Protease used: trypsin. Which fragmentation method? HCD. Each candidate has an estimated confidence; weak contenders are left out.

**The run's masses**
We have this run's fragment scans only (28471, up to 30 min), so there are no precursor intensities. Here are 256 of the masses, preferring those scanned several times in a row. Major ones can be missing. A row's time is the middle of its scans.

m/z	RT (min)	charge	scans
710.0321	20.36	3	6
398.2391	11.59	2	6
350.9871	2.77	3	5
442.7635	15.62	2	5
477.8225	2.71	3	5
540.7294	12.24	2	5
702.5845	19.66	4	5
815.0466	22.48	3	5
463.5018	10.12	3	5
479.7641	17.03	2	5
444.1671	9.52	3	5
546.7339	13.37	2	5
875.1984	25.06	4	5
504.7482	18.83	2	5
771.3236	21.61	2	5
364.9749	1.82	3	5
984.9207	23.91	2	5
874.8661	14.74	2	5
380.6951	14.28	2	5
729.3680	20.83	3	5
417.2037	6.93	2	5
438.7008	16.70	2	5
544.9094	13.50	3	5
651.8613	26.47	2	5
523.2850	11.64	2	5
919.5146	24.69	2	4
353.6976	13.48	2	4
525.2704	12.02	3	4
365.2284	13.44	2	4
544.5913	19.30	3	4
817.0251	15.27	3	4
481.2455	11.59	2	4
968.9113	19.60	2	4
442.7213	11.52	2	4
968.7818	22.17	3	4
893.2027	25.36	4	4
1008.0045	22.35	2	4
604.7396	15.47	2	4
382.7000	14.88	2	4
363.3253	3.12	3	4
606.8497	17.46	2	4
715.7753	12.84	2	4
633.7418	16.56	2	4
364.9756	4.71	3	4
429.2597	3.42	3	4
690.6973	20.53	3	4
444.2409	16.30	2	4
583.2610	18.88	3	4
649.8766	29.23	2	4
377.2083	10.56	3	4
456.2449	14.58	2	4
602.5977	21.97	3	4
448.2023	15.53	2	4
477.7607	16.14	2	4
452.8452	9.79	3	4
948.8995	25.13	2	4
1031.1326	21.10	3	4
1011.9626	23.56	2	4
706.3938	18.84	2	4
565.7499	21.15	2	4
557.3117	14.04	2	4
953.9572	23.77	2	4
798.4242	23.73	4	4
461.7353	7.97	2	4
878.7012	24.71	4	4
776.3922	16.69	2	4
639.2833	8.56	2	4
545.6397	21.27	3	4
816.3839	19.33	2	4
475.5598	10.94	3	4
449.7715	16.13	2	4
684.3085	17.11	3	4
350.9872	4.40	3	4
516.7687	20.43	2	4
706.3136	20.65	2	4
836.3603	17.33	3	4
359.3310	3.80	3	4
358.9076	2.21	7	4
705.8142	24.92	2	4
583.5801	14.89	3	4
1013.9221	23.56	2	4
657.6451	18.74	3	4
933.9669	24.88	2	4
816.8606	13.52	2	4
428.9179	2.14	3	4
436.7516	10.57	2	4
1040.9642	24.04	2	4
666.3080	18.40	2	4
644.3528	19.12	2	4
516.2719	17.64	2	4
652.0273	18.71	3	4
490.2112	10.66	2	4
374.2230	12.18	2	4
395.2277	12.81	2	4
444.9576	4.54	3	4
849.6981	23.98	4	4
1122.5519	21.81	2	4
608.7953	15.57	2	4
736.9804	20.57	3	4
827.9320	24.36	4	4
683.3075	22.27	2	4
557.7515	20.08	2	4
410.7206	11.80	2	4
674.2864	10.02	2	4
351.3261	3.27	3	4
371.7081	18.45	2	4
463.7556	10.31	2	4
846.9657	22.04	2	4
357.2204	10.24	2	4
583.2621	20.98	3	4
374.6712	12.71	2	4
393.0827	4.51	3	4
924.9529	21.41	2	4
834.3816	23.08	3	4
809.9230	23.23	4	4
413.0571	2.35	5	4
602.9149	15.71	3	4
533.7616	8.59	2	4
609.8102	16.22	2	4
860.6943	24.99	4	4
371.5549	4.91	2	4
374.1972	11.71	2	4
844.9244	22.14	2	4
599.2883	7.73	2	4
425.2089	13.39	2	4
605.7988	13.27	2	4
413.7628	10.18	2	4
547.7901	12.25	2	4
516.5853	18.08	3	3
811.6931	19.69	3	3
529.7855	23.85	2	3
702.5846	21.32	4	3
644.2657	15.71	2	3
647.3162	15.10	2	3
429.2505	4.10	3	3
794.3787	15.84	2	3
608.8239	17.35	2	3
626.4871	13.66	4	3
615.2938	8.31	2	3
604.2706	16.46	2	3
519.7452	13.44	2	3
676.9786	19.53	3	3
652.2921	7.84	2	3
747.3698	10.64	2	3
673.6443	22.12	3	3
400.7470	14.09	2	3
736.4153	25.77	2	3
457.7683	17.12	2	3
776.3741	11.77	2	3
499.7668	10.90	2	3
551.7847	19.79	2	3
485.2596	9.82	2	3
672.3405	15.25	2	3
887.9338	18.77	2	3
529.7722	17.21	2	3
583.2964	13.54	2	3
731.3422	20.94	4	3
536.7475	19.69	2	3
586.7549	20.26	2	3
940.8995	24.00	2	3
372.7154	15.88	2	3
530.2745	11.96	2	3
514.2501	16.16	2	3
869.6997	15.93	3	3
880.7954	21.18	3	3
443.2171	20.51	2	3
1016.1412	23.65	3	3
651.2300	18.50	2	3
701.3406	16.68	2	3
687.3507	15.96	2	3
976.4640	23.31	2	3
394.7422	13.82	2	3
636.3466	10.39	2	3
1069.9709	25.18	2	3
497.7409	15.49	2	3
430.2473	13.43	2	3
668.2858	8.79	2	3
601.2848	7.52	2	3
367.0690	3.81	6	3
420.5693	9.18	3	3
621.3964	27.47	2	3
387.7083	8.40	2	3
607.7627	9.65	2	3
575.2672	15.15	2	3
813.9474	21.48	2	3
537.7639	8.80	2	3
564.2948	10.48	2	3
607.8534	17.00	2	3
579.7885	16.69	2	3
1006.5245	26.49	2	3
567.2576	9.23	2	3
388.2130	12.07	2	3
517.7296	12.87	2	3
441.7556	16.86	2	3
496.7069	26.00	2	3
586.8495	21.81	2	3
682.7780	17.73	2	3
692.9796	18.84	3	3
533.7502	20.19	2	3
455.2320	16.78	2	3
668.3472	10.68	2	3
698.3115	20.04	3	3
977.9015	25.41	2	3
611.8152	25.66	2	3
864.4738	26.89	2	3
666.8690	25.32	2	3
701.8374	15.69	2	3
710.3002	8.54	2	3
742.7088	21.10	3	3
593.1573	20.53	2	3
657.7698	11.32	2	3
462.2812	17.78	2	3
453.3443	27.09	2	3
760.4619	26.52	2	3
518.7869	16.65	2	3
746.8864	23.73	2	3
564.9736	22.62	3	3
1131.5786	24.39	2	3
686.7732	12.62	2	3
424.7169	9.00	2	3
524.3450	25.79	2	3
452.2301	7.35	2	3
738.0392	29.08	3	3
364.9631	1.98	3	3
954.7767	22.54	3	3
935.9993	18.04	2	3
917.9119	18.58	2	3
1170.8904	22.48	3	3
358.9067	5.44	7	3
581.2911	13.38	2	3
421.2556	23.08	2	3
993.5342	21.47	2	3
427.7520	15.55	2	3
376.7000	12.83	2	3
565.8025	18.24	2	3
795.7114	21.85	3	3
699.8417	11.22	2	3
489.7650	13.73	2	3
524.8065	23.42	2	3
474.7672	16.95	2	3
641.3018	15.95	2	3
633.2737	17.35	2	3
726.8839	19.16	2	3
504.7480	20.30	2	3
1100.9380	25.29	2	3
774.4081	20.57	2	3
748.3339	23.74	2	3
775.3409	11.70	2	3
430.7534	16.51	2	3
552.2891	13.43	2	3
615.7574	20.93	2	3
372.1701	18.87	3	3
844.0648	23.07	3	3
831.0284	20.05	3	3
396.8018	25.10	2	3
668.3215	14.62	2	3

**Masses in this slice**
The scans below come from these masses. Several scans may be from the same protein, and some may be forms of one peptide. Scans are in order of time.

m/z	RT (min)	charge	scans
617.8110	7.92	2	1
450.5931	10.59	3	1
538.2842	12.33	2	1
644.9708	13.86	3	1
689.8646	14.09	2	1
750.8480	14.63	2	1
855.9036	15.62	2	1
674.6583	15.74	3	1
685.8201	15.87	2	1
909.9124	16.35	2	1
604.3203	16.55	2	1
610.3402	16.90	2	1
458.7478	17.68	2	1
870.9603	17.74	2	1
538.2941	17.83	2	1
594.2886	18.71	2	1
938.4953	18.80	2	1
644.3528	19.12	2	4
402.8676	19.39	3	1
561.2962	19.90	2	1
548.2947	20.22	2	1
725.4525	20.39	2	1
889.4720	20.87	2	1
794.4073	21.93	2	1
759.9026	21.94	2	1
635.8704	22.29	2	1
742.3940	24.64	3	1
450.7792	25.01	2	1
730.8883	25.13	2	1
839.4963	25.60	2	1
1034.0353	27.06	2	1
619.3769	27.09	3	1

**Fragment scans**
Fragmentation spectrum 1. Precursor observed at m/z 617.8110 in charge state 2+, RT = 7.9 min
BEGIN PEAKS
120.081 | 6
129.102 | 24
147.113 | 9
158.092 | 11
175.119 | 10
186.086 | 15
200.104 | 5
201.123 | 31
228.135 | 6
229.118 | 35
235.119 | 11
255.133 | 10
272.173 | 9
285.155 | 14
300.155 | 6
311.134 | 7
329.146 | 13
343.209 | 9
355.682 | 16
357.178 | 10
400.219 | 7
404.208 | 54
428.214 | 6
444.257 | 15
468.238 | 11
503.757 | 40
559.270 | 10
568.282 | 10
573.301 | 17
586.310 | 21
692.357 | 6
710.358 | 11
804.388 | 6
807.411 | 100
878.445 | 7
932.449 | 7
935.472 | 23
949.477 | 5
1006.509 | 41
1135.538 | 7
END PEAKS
Peak assignments:
158.09 → y1-NH3
175.12 → y1
200.10 → int AGA
201.12 → a2
229.12 → b2
235.12 → int PH
272.17 → y2
300.16 → b3
329.15 → int EAGA
343.21 → y3
355.68 → y6++
357.18 → b4
400.22 → a5
404.21 → y7++
428.21 → b5
444.26 → y4
468.24 → y9++
503.76 → y10++
559.27 → y11-H2O++
568.28 → y11++
573.30 → y5
692.36 → y6-H2O
710.36 → y6
807.41 → y7
878.45 → y8
935.47 → y9
1006.51 → y10
1135.54 → y11
Sequence: VEAGAPHETAPR [99%]

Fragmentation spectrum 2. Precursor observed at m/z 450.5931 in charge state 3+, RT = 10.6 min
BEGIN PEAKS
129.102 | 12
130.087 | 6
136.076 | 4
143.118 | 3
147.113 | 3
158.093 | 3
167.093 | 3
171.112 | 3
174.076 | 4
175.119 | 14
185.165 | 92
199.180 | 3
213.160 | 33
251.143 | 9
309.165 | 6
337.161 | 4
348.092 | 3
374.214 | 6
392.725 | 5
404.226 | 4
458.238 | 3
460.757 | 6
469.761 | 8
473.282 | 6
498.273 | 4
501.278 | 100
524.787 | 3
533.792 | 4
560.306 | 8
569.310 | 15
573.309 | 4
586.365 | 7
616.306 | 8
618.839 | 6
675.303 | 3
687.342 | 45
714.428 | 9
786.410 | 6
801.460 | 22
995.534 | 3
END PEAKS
Peak assignments:
143.12 → int VA-CO
158.09 → y1-NH3
171.11 → int VA
175.12 → y1
185.17 → a2
213.16 → b2
337.16 → int AAGH
374.21 → y3
392.73 → y7-NH3++
460.76 → y8-H2O++
469.76 → y8++
473.28 → y4
498.27 → y9++
524.79 → y10-H2O++
533.79 → y10++
560.31 → y11-H2O++
569.31 → y11++
586.37 → y5
618.84 → y12++
714.43 → y6
801.46 → y7
995.53 → y9
Sequence: IVAAGHSQLVAQR [99%]

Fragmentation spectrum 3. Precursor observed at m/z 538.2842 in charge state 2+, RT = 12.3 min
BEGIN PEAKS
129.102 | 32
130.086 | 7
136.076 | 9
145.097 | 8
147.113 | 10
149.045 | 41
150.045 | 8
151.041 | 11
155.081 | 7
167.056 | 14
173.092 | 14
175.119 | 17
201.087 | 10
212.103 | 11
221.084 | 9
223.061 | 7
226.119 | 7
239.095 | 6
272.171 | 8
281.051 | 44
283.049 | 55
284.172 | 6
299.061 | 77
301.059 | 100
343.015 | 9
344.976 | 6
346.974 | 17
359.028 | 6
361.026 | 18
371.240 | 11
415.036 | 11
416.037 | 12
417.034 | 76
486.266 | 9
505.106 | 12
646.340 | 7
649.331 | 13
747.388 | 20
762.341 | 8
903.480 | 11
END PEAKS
Peak assignments:
129.10 → y1-H2O
130.09 → y1-NH3
145.10 → a2
147.11 → y1
155.08 → b2-H2O
173.09 → b2
212.10 → b3-H2O
646.34 → y6
747.39 → y7
903.48 → y9
Sequence: ATGVTVDDVAK [90%]

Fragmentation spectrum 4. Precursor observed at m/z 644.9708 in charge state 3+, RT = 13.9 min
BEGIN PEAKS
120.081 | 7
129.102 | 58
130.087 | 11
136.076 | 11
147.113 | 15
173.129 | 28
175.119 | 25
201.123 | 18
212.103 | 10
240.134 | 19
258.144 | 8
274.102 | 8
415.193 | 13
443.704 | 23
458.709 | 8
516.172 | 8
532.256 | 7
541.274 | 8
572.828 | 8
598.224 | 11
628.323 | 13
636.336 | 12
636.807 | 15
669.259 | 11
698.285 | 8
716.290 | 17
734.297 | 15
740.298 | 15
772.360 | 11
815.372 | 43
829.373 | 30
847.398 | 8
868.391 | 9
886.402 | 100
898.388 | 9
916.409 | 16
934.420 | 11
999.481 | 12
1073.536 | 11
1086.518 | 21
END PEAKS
Peak assignments:
129.10 → y1-H2O
130.09 → y1-NH3
147.11 → y1
201.12 → y2-NH3
240.13 → b2-H2O
258.14 → b2
415.19 → y9++
443.70 → y10++
458.71 → b8-H2O++
516.17 → b4-H2O
541.27 → y5
716.29 → b6-H2O
734.30 → b6
772.36 → y8
829.37 → y9
868.39 → y10-H2O
886.40 → y10
916.41 → b8-H2O
934.42 → b8
999.48 → y11
1086.52 → y12
Sequence: EKC[+58.0055]DSIISIGGGSSHDAAK [90%]

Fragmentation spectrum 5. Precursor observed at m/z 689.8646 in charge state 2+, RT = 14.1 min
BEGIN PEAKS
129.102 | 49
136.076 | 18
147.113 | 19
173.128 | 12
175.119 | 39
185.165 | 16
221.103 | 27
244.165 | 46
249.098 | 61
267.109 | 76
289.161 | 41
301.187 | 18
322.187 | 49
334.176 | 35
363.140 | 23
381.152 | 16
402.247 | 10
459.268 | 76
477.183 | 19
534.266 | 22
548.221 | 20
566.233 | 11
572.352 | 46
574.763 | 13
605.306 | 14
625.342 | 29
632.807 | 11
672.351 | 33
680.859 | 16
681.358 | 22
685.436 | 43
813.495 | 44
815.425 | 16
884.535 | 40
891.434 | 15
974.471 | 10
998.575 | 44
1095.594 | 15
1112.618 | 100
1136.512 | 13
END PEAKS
Peak assignments:
175.12 → y1
249.10 → b2-H2O
267.11 → b2
289.16 → y3
363.14 → b3-H2O
381.15 → b3
402.25 → y4
459.27 → y5
477.18 → b4-H2O
548.22 → b5-H2O
566.23 → b5
572.35 → y6
625.34 → y12++
680.86 → p-H2O++
681.36 → p-H2O++ isotope
685.44 → y7
813.50 → y8
884.54 → y9
998.58 → y10
1095.59 → y11-NH3
1112.62 → y11
Sequence: EHNNAQLIGIGGR [99%]

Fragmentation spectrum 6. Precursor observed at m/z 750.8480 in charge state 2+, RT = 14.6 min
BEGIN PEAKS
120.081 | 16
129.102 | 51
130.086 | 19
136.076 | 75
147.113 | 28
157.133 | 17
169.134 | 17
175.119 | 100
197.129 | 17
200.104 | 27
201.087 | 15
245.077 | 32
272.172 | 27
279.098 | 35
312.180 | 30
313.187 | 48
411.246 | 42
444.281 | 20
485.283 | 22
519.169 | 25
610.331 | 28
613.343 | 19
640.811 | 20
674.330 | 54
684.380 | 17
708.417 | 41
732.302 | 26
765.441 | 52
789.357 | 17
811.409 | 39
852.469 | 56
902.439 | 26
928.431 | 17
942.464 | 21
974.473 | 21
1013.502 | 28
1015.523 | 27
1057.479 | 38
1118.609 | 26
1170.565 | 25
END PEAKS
Peak assignments:
175.12 → y1
272.17 → y2
613.34 → y6
684.38 → y7
942.46 → y9
1013.50 → y10
Sequence: SAAEEAEEAAQAAPR [90%]

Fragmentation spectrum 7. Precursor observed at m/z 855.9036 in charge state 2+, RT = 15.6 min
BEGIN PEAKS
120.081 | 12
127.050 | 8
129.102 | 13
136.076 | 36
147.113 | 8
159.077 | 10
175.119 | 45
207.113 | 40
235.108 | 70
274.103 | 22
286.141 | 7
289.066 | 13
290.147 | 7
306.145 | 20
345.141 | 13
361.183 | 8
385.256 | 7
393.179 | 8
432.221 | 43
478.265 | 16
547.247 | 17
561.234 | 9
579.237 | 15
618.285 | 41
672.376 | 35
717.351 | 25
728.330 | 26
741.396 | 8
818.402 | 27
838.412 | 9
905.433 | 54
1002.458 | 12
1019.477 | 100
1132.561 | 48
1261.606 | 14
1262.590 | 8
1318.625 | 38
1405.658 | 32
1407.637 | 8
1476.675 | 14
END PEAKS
Peak assignments:
136.08 → imm. Y
159.08 → int AS
175.12 → y1
207.11 → a2
235.11 → b2
274.10 → int SGE
286.14 → int VAD
290.15 → y2
306.15 → b3
345.14 → int ASGE
361.18 → y3
393.18 → b4
432.22 → y4
547.25 → y5
561.23 → b6-H2O
579.24 → b6
618.29 → y6
717.35 → y7
818.40 → y8
905.43 → y9
1002.46 → y10-NH3
1019.48 → y10
1132.56 → y11
1261.61 → y12
1318.63 → y13
1405.66 → y14
Sequence: YAASGEINSTVADAADR [99%]

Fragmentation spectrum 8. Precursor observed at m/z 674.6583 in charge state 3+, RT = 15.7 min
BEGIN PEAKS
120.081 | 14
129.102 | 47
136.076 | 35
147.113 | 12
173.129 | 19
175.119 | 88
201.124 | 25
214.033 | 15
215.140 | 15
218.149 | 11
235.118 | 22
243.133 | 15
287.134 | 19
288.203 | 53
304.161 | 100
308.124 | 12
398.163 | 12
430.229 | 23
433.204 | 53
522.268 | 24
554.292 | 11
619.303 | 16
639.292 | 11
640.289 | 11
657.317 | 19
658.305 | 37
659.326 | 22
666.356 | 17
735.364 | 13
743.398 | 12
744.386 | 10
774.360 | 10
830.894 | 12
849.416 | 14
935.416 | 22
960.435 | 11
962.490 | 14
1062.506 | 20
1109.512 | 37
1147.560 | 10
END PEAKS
Peak assignments:
136.08 → imm. Y
175.12 → y1
522.27 → y4
659.33 → y5
774.36 → y6
960.44 → y7
Sequence: GAPHTAGSIAAQWDHPYSR [90%]

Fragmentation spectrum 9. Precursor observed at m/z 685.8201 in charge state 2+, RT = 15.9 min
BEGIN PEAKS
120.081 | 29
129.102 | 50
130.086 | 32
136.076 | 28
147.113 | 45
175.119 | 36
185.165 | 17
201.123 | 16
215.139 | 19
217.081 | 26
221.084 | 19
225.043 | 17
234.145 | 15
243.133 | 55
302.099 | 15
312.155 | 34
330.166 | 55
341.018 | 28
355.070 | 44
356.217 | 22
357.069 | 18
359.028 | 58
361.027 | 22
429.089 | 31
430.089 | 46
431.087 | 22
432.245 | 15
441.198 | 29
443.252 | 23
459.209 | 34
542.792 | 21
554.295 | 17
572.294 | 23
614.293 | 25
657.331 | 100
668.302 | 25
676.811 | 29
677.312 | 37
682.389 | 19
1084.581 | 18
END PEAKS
Peak assignments:
129.10 → y1-H2O
130.09 → y1-NH3
147.11 → y1
432.25 → y4
676.81 → p-H2O++
677.31 → p-NH3++
682.39 → y6
Sequence: QDDGSWHIEGVK [90%]

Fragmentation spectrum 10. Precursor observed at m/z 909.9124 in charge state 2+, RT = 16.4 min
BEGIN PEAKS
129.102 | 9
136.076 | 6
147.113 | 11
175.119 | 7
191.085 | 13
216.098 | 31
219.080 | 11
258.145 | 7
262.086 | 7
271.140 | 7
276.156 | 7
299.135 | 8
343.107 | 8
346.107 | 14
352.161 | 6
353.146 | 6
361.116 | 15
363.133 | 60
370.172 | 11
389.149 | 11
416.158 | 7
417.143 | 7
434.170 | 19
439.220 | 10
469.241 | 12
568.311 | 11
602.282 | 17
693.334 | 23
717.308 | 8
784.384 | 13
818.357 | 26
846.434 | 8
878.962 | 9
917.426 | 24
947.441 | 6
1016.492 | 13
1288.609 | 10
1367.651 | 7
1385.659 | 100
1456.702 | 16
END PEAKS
Peak assignments:
129.10 → y1-H2O
136.08 → imm. Y
147.11 → y1
191.09 → int M(ox)A-CO
216.10 → b2
219.08 → int M(ox)A
258.15 → y2-H2O
262.09 → int NM(ox)
276.16 → y2
299.14 → b3-CH4SO
346.11 → b3-NH3
363.13 → b3
370.17 → b4-CH4SO
416.16 → b4-H2O
417.14 → b4-NH3
434.17 → b4
439.22 → y3
469.24 → int PGSQV
568.31 → int PGSQVV
602.28 → y4
693.33 → y12++
717.31 → y5
818.36 → y6
917.43 → y7
1016.49 → y8
1288.61 → y11
1367.65 → y12-H2O
1385.66 → y12
1456.70 → y13
Sequence: TNM(ox)APGSQVVTDYYEK [99%]

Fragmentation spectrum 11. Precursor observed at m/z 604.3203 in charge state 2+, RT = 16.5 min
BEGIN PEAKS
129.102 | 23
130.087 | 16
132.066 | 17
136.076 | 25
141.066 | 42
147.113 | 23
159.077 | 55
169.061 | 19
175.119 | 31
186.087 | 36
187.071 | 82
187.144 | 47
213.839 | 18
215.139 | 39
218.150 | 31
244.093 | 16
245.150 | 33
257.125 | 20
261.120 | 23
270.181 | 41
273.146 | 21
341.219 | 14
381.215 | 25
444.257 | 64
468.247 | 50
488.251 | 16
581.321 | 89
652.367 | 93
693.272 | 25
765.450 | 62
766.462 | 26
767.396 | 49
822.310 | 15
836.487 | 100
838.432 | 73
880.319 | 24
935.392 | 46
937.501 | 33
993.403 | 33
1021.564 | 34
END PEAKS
Peak assignments:
129.10 → y1-H2O
130.09 → y1-NH3
136.08 → imm. Y
147.11 → y1
159.08 → a2
169.06 → b2-H2O
186.09 → int GQ
187.07 → b2
218.15 → y2
244.09 → b3
257.13 → int GQA
381.22 → y3
468.25 → y4
652.37 → y6
765.45 → y7
836.49 → y8
1021.56 → y10
Sequence: GEGQALALSYAK [99%]

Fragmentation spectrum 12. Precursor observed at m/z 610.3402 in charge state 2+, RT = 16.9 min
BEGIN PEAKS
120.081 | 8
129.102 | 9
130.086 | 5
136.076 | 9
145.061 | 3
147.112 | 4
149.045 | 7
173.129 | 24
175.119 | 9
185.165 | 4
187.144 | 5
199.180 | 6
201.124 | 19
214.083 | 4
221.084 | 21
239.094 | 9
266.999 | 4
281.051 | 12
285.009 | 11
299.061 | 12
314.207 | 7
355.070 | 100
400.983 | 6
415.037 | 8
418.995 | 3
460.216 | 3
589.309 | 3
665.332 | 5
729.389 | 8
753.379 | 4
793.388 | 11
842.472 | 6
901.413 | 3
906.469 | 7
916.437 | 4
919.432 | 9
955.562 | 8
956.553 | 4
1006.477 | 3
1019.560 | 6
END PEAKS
Peak assignments:
173.13 → a2
175.12 → y1
201.12 → b2
314.21 → b3
665.33 → y5
729.39 → y6-CH4SO
793.39 → y6
842.47 → y7-CH4SO
906.47 → y7
955.56 → y8-CH4SO
1019.56 → y8
Sequence: TVLIQEM(ox)ITR [99%]

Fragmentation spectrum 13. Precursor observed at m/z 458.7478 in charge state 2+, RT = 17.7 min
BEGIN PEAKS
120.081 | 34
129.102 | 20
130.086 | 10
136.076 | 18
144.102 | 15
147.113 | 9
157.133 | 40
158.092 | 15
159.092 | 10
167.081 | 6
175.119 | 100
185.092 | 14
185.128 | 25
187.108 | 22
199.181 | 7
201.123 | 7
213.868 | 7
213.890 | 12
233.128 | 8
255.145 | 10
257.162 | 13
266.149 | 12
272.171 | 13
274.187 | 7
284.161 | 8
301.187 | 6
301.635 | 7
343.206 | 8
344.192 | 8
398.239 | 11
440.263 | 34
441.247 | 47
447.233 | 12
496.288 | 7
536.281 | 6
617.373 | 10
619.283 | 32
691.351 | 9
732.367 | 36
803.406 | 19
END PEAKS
Peak assignments:
129.10 → y1-H2O
130.09 → y1-NH3
147.11 → y1
157.13 → a2
159.09 → imm. W
185.13 → b2
301.64 → y5-NH3++
447.23 → y3
619.28 → y5
732.37 → y6
803.41 → y7
Sequence: LAIGDNWK [99%]

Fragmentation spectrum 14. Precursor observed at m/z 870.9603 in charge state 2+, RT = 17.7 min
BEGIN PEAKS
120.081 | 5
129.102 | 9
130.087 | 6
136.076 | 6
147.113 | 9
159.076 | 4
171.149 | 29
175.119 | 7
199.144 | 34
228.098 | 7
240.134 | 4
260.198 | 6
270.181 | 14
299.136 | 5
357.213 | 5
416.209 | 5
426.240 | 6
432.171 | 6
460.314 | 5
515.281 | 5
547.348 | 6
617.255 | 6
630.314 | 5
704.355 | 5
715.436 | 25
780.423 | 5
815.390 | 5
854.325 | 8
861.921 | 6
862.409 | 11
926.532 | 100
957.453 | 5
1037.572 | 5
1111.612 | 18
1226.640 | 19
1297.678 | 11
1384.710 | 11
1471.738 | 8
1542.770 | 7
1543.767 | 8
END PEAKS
Peak assignments:
129.10 → y1-H2O
130.09 → y1-NH3
147.11 → y1
159.08 → int AS
171.15 → a2
199.14 → b2
260.20 → y2
270.18 → b3
357.21 → b4
426.24 → b5-H2O
460.31 → y4
515.28 → b6
547.35 → y5
630.31 → b7
715.44 → y7
815.39 → b9
926.53 → y9
1037.57 → y10-NH3
1111.61 → y11
1226.64 → y12
1297.68 → y13
1384.71 → y14
1471.74 → y15
1542.77 → y16
1543.77 → y16 isotope
Sequence: VVASSADGQPNPASSLLK [99%]

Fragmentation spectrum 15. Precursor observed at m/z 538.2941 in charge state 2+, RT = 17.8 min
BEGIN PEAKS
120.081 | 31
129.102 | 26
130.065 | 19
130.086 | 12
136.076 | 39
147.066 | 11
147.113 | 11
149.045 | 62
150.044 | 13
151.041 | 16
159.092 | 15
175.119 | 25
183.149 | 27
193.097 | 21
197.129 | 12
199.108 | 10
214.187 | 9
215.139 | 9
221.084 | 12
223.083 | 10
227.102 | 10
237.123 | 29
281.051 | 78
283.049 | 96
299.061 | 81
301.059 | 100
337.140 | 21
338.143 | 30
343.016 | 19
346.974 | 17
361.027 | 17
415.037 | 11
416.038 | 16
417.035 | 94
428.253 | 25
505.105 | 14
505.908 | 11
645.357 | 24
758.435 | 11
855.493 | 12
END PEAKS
Peak assignments:
129.10 → y1-H2O
130.09 → y1-NH3
136.08 → imm. Y
147.11 → y1
193.10 → a2
428.25 → y8++
645.36 → y6
758.44 → y7
855.49 → y8
Sequence: GYPIEQLAGK [85%]

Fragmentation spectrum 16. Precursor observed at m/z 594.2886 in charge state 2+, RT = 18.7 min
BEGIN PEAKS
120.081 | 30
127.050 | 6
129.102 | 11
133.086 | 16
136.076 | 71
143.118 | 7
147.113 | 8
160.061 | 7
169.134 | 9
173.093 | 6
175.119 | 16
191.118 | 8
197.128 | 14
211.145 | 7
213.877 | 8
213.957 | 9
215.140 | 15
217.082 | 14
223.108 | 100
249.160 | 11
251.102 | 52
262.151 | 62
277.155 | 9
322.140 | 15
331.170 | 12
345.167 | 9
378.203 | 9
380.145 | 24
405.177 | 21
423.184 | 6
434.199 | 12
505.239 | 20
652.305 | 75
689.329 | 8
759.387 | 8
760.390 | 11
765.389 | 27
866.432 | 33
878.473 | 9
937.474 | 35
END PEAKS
Peak assignments:
120.08 → imm. F
136.08 → imm. Y
173.09 → int AT
175.12 → y1
197.13 → int TI-H2O
215.14 → int TI
223.11 → a2
251.10 → b2
262.15 → y2
322.14 → b3
405.18 → b4-H2O
423.18 → b4
434.20 → y4
505.24 → y5
652.31 → y6
765.39 → y7
866.43 → y8
937.47 → y9
Sequence: SYATIFAGDSR [99%]

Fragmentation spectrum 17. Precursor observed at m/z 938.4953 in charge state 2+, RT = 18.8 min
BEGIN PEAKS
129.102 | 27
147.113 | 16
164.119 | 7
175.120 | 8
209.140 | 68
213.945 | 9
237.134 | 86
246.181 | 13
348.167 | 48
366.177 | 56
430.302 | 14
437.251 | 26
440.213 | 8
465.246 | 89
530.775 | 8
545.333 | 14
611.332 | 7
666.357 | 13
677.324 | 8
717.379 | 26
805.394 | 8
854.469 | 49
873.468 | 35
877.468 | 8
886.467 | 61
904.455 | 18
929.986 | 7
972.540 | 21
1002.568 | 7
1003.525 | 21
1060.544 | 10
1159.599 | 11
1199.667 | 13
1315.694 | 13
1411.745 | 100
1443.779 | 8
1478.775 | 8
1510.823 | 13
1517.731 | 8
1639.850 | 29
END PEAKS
Peak assignments:
129.10 → y1-H2O
147.11 → y1
209.14 → a2
237.13 → b2
246.18 → y2
348.17 → b3-H2O
366.18 → b3
430.30 → y4
437.25 → a4
440.21 → int VPDQ
465.25 → b4
530.78 → b10++
545.33 → y5
677.32 → b6
717.38 → y7
805.39 → b7
873.47 → y9
904.46 → b8
929.99 → p-NH3++
972.54 → y10
1003.53 → b9
1060.54 → b10
1159.60 → b11
1199.67 → y12
1411.75 → y14
1510.82 → y15
1517.73 → b15
1639.85 → y16
Sequence: HVEVPDQVVGVGDDALVK [99%]

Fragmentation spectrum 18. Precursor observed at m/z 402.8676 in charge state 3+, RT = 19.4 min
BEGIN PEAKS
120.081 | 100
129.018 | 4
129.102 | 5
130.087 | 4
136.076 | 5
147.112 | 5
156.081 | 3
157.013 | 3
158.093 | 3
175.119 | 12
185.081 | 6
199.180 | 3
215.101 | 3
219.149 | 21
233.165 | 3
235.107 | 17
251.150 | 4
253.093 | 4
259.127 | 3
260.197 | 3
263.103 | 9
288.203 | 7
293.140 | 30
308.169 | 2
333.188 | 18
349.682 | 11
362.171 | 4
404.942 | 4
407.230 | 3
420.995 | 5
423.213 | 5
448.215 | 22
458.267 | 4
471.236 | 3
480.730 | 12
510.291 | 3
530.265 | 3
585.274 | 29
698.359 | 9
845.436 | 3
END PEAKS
Peak assignments:
120.08 → imm. F
158.09 → y1-NH3
175.12 → y1
215.10 → int VD
219.15 → a2
235.11 → int DF-CO
251.15 → int LH
253.09 → int HD
263.10 → int DF
293.14 → y5++
333.19 → y3
349.68 → y6++
362.17 → b3
423.21 → y7++
448.22 → y4
480.73 → y8++
530.27 → y9++
585.27 → y5
698.36 → y6
Sequence: FVDFLHDTGR [99%]

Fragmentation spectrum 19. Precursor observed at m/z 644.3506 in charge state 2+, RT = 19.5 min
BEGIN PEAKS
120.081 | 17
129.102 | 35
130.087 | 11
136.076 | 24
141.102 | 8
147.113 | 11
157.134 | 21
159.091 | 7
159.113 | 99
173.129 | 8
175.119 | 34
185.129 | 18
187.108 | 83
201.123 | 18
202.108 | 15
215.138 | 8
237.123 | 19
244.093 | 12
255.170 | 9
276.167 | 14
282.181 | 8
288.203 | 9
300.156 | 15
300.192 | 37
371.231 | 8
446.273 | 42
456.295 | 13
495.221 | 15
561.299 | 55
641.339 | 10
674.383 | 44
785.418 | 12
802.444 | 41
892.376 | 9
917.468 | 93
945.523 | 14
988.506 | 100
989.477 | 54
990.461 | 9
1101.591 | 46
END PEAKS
Peak assignments:
157.13 → int LA-CO
159.11 → a2
173.13 → int VT-CO
175.12 → y1
185.13 → int LA
187.11 → b2
201.12 → int VT
244.09 → int DQ
276.17 → y2
282.18 → b3-H2O
300.16 → int LAD
300.19 → b3
371.23 → b4
446.27 → y4
561.30 → y5
674.38 → y6
785.42 → y7-NH3
802.44 → y7
917.47 → y8
988.51 → y9
1101.59 → y10
Sequence: SVLADQIDAVTR [99%]

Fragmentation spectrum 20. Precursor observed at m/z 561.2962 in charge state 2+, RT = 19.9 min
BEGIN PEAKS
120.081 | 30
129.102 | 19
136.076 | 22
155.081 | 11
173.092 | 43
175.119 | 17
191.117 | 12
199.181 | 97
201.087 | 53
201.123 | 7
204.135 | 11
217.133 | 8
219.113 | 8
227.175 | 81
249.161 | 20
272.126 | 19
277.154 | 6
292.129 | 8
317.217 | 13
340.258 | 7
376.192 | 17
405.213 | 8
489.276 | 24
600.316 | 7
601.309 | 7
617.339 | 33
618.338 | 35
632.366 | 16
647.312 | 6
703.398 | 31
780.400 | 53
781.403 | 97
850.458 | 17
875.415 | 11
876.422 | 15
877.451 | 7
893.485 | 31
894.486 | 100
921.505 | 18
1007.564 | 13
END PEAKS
Peak assignments:
120.08 → imm. F
129.10 → y1-H2O
173.09 → a2
201.09 → b2
204.14 → y2
272.13 → b3
317.22 → y3
632.37 → y6
703.40 → y7
850.46 → y8
921.51 → y9
Sequence: AEAFASDILGK [99%]

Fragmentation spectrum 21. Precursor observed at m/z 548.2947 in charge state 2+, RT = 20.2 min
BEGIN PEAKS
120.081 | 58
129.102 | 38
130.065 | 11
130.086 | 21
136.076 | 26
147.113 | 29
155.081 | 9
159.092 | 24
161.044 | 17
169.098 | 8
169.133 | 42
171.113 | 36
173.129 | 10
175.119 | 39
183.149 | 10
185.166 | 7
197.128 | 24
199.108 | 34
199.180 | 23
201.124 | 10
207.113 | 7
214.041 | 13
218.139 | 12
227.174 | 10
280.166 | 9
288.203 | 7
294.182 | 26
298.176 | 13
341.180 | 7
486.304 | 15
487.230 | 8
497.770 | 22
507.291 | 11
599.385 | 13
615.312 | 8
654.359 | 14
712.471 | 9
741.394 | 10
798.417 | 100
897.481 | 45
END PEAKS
Peak assignments:
120.08 → imm. F
129.10 → y1-H2O
130.09 → y1-NH3
147.11 → y1
169.13 → int PV-CO
171.11 → a2
197.13 → int PV
199.11 → b2
280.17 → b3-H2O
294.18 → y2
298.18 → b3
341.18 → int PVGS
497.77 → y10++
507.29 → y5
654.36 → y6
741.39 → y7
798.42 → y8
897.48 → y9
Sequence: TPVGSFGGVFK [99%]

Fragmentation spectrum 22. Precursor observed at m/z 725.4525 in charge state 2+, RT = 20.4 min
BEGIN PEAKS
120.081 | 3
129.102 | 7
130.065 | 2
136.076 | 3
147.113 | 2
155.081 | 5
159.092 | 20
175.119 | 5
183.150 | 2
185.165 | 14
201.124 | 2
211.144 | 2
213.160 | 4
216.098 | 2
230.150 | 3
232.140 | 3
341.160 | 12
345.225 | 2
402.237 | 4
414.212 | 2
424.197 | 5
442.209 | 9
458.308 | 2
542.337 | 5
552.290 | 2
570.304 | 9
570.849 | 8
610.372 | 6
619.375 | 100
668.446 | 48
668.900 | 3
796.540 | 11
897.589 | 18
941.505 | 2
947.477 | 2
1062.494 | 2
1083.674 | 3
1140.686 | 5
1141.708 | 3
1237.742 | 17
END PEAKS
Peak assignments:
155.08 → int PG
159.09 → imm. W
175.12 → y1
183.15 → int PI-CO
185.17 → a2
211.14 → int PI
213.16 → b2
230.15 → int TK
232.14 → y2
341.16 → int PGW
345.23 → y3
442.21 → int PGWT
458.31 → y4
542.34 → y9++
570.30 → int PGWTK
570.85 → y10++
610.37 → y11-H2O++
619.38 → y11++
668.45 → y6
796.54 → y7
897.59 → y8
1083.67 → y9
1140.69 → y10
1237.74 → y11
Sequence: LVPGWTKPIIIGR [99%]

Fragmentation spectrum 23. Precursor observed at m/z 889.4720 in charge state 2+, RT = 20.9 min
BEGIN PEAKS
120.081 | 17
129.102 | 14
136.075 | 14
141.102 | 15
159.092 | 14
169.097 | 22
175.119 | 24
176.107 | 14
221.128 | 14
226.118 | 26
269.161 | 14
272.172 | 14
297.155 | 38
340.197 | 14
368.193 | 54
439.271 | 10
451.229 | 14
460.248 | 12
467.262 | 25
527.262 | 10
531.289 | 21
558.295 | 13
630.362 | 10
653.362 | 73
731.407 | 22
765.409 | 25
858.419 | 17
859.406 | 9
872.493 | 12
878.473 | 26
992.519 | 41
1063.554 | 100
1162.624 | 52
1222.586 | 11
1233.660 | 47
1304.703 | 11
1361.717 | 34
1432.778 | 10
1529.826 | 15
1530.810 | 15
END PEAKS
Peak assignments:
120.08 → imm. F
141.10 → int PA-CO
169.10 → int PA
175.12 → y1
221.13 → a2
226.12 → int PAG
272.17 → y2
297.16 → int PAGA
368.19 → int PAGAA
460.25 → y4
467.26 → int PAGAAV
527.26 → b6-H2O
531.29 → y5
630.36 → y6
731.41 → y7
765.41 → y16++
878.47 → y8
992.52 → y9
1063.55 → y10
1162.62 → y11
1233.66 → y12
1304.70 → y13
1361.72 → y14
Sequence: FTPAGAAVANFTVASTPR [90%]

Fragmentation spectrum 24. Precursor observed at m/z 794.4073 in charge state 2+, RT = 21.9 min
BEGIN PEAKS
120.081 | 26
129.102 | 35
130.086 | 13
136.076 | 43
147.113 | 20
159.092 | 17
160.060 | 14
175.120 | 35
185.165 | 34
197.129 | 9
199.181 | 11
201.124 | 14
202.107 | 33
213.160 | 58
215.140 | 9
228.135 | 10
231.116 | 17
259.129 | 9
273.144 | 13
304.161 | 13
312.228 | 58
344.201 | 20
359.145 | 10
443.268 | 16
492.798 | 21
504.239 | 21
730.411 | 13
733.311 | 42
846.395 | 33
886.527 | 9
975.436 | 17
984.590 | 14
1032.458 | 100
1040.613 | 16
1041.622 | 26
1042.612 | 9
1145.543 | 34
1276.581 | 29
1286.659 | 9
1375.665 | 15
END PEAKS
Peak assignments:
175.12 → y1
185.17 → a2
213.16 → b2
228.14 → int IGG
231.12 → int VM
304.16 → y2
312.23 → b3
344.20 → int IVM
443.27 → b4
504.24 → y4
733.31 → y7
846.40 → y8
975.44 → y9
1032.46 → y10
1145.54 → y11
1276.58 → y12
Sequence: VIVMIGEIGGDAEER [99%]

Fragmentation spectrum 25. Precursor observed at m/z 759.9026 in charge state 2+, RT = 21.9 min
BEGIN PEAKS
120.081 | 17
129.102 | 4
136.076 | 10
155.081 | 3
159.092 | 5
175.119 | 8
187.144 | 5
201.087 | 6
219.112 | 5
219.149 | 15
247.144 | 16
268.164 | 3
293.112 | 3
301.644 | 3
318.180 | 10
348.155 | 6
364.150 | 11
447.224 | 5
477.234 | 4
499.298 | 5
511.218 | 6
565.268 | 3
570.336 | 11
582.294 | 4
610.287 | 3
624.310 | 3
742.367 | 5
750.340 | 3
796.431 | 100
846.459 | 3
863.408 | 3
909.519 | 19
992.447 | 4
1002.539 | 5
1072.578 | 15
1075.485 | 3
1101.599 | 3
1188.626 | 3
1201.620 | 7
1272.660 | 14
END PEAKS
Peak assignments:
120.08 → imm. F
136.08 → imm. Y
155.08 → int GP
175.12 → y1
201.09 → int AE
219.11 → int FA
219.15 → a2
247.14 → b2
268.16 → int GPI
293.11 → int EY
318.18 → b3
348.16 → int FAE
364.15 → int AEY
447.22 → b4
477.23 → int AEYL
499.30 → y5
511.22 → int FAEY
570.34 → y6
582.29 → a5
610.29 → b5
796.43 → y8
909.52 → y9
1072.58 → y10
1201.62 → y11
1272.66 → y12
Sequence: VFAEYLPEAGPIGR [99%]

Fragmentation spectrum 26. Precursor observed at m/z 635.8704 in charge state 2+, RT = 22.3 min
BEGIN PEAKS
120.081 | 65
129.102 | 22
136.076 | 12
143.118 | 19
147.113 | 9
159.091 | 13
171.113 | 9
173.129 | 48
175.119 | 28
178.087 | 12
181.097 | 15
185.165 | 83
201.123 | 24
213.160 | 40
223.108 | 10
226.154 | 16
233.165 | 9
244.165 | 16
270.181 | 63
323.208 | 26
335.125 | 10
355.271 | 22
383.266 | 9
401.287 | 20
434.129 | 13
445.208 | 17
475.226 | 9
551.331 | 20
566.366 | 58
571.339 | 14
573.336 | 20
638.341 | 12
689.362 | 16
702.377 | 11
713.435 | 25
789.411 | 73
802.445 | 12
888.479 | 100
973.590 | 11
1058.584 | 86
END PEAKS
Peak assignments:
143.12 → int GI-CO
171.11 → int GI
175.12 → y1
185.17 → a2
213.16 → b2
270.18 → b3
355.27 → a4
383.27 → b4
401.29 → y3
573.34 → y5
702.38 → y6
789.41 → y7
888.48 → y8
1058.58 → y10
Sequence: LVGIVSEGDLLR [99%]

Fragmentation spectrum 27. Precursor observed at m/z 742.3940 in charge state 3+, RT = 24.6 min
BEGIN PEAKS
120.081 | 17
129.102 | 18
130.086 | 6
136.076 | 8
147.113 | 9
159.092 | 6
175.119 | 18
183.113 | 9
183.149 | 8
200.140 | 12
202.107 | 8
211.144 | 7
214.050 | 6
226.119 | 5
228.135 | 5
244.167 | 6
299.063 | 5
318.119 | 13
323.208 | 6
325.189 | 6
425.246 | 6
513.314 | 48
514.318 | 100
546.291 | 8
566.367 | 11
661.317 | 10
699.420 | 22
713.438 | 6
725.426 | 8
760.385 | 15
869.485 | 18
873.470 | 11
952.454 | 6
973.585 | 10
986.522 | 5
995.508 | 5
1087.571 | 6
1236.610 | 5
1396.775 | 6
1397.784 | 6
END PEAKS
Peak assignments:
129.10 → y1-H2O
130.09 → y1-NH3
147.11 → y1
200.14 → a2
228.14 → b2
546.29 → y5
661.32 → y6
760.39 → y7
873.47 → y8
1087.57 → y10
1236.61 → b12-NH3
1396.78 → y13
1397.78 → y13 isotope
Sequence: QVDAETGKPLVDVIVDAAEQK [90%]

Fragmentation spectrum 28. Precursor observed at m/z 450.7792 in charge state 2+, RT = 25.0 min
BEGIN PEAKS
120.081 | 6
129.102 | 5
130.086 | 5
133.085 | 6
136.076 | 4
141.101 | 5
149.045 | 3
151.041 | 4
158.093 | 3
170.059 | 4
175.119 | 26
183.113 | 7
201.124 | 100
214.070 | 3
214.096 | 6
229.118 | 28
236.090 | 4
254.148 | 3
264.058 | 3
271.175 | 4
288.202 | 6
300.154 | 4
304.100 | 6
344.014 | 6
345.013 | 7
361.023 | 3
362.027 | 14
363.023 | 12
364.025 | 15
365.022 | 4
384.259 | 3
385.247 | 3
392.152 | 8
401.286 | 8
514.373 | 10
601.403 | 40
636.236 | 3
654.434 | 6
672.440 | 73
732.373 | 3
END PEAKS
Peak assignments:
158.09 → y1-NH3
175.12 → y1
201.12 → a2
229.12 → b2
271.18 → y2-NH3
288.20 → y2
300.15 → b3
384.26 → y3-NH3
385.25 → int LASL
401.29 → y3
514.37 → y4
601.40 → y5
654.43 → y6-H2O
672.44 → y6
Sequence: DLASLLIR [95%]

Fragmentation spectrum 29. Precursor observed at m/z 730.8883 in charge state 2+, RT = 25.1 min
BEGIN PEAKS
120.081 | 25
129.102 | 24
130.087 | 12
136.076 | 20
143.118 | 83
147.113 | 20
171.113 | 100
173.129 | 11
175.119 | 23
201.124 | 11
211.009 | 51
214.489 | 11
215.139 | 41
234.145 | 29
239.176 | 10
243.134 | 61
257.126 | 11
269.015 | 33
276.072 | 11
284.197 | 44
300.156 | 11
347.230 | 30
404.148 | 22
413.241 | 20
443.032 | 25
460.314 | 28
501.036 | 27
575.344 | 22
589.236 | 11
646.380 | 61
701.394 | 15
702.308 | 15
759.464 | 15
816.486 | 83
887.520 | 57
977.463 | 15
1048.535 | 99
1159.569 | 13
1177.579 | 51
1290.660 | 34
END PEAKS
Peak assignments:
129.10 → y1-H2O
130.09 → y1-NH3
143.12 → a2
147.11 → y1
171.11 → b2
173.13 → int LS-CO
201.12 → int LS
215.14 → int LE-CO
234.15 → y2
243.13 → int LE
284.20 → b3
300.16 → int IAD
347.23 → y3
404.15 → int LEC[+58.0055]
413.24 → b4
460.31 → y4
575.34 → y5
646.38 → y6
702.31 → b7
759.46 → y7
816.49 → y8
887.52 → y9
1048.54 → y10
1159.57 → y11-H2O
1177.58 → y11
1290.66 → y12
Sequence: AVLEC[+58.0055]AGIADILSK [90%]

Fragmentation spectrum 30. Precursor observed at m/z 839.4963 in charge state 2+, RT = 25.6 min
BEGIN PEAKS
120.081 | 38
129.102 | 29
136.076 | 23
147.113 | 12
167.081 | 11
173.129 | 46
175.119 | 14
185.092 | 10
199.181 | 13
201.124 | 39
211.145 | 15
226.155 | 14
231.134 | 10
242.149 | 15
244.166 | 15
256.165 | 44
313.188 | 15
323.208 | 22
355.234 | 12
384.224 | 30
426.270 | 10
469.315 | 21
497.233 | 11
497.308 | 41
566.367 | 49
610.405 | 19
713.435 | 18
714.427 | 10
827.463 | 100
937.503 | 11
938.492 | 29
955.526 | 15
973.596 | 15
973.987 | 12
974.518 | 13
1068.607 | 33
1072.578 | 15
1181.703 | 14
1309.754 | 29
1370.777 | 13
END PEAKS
Peak assignments:
129.10 → y1-H2O
147.11 → y1
201.12 → y2-NH3
242.15 → int LQ
256.17 → b3
355.23 → int LLQ
426.27 → b5
469.32 → a6
497.23 → int PGAAAE
497.31 → b6
827.46 → y9
937.50 → y10-H2O
938.49 → y10-NH3
955.53 → y10
1068.61 → y11
1181.70 → y12
1309.75 → y14
Sequence: AALIGALLQPGAAAELAK [90%]

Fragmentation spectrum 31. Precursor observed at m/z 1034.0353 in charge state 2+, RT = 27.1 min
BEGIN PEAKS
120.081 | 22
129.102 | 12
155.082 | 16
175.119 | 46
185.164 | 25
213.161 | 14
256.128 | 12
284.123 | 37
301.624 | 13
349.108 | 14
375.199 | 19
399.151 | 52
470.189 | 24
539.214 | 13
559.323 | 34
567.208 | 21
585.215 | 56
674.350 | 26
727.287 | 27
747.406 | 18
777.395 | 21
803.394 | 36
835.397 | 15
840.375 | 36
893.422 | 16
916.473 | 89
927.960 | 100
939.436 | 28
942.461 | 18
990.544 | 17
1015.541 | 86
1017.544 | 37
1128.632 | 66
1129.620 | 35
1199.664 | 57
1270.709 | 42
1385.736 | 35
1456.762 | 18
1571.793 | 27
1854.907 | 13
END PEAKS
Peak assignments:
155.08 → int PG
175.12 → y1
185.16 → a2
213.16 → b2
284.12 → int PGE
375.20 → y3
399.15 → int PGED
470.19 → int PGEDA
559.32 → y5
585.22 → int PGEDAD
674.35 → y6
777.40 → y15-H2O++
803.39 → y7
916.47 → y8
927.96 → y18++
939.44 → b10
1015.54 → y9
1128.63 → y10
1199.66 → y11
1270.71 → y12
1385.74 → y13
1456.76 → y14
1571.79 → y15
1854.91 → y18
Sequence: VLPGEDADAALVLEDALAER [99%]

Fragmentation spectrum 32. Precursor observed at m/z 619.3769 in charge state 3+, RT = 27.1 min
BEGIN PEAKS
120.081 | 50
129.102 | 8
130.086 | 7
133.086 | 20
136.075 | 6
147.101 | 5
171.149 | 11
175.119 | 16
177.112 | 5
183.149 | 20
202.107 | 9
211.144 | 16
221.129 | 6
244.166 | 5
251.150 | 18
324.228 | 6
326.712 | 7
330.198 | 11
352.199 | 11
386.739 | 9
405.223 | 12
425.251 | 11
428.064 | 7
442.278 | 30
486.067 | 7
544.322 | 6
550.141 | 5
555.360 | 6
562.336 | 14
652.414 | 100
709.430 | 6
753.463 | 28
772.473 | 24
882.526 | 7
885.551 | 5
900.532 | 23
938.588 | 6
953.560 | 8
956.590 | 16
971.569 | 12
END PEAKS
Peak assignments:
120.08 → imm. F
175.12 → y1
183.15 → int PL-CO
211.14 → int PL
251.15 → b2
324.23 → int LPL
326.71 → y6++
330.20 → b6++
352.20 → b3
386.74 → b7++
425.25 → y4-NH3
442.28 → y4
544.32 → b5-H2O
555.36 → y5
562.34 → b5
652.41 → y6
753.46 → y7
772.47 → b7
882.53 → y8-H2O
885.55 → b8
900.53 → y8
938.59 → b9-H2O
953.56 → y9-H2O
956.59 → b9
971.57 → y9
Sequence: LHTPLPLLAFTPLPAVR [99%]

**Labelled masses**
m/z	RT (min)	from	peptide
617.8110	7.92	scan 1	VEAGAPHETAPR
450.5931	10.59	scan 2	IVAAGHSQLVAQR
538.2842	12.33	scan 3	ATGVTVDDVAK
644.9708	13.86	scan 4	EKC[+58.0055]DSIISIGGGSSHDAAK
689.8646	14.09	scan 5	EHNNAQLIGIGGR
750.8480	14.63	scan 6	SAAEEAEEAAQAAPR
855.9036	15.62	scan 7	YAASGEINSTVADAADR
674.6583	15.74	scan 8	GAPHTAGSIAAQWDHPYSR
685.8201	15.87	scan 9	QDDGSWHIEGVK
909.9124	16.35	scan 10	TNM(ox)APGSQVVTDYYEK
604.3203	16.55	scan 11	GEGQALALSYAK
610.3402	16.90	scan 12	TVLIQEM(ox)ITR
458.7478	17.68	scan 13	LAIGDNWK
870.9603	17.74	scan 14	VVASSADGQPNPASSLLK
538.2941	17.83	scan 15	GYPIEQLAGK
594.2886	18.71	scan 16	SYATIFAGDSR
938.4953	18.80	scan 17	HVEVPDQVVGVGDDALVK
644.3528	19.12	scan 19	SVLADQIDAVTR
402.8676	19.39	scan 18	FVDFLHDTGR
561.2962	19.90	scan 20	AEAFASDILGK
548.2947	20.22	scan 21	TPVGSFGGVFK
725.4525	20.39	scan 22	LVPGWTKPIIIGR
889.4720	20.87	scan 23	FTPAGAAVANFTVASTPR
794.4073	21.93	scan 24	VIVMIGEIGGDAEER
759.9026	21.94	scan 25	VFAEYLPEAGPIGR
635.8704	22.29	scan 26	LVGIVSEGDLLR
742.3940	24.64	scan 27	QVDAETGKPLVDVIVDAAEQK
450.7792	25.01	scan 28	DLASLLIR
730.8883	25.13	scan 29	AVLEC[+58.0055]AGIADILSK
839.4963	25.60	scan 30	AALIGALLQPGAAAELAK
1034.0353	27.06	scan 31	VLPGEDADAALVLEDALAER
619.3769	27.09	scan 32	LHTPLPLLAFTPLPAVR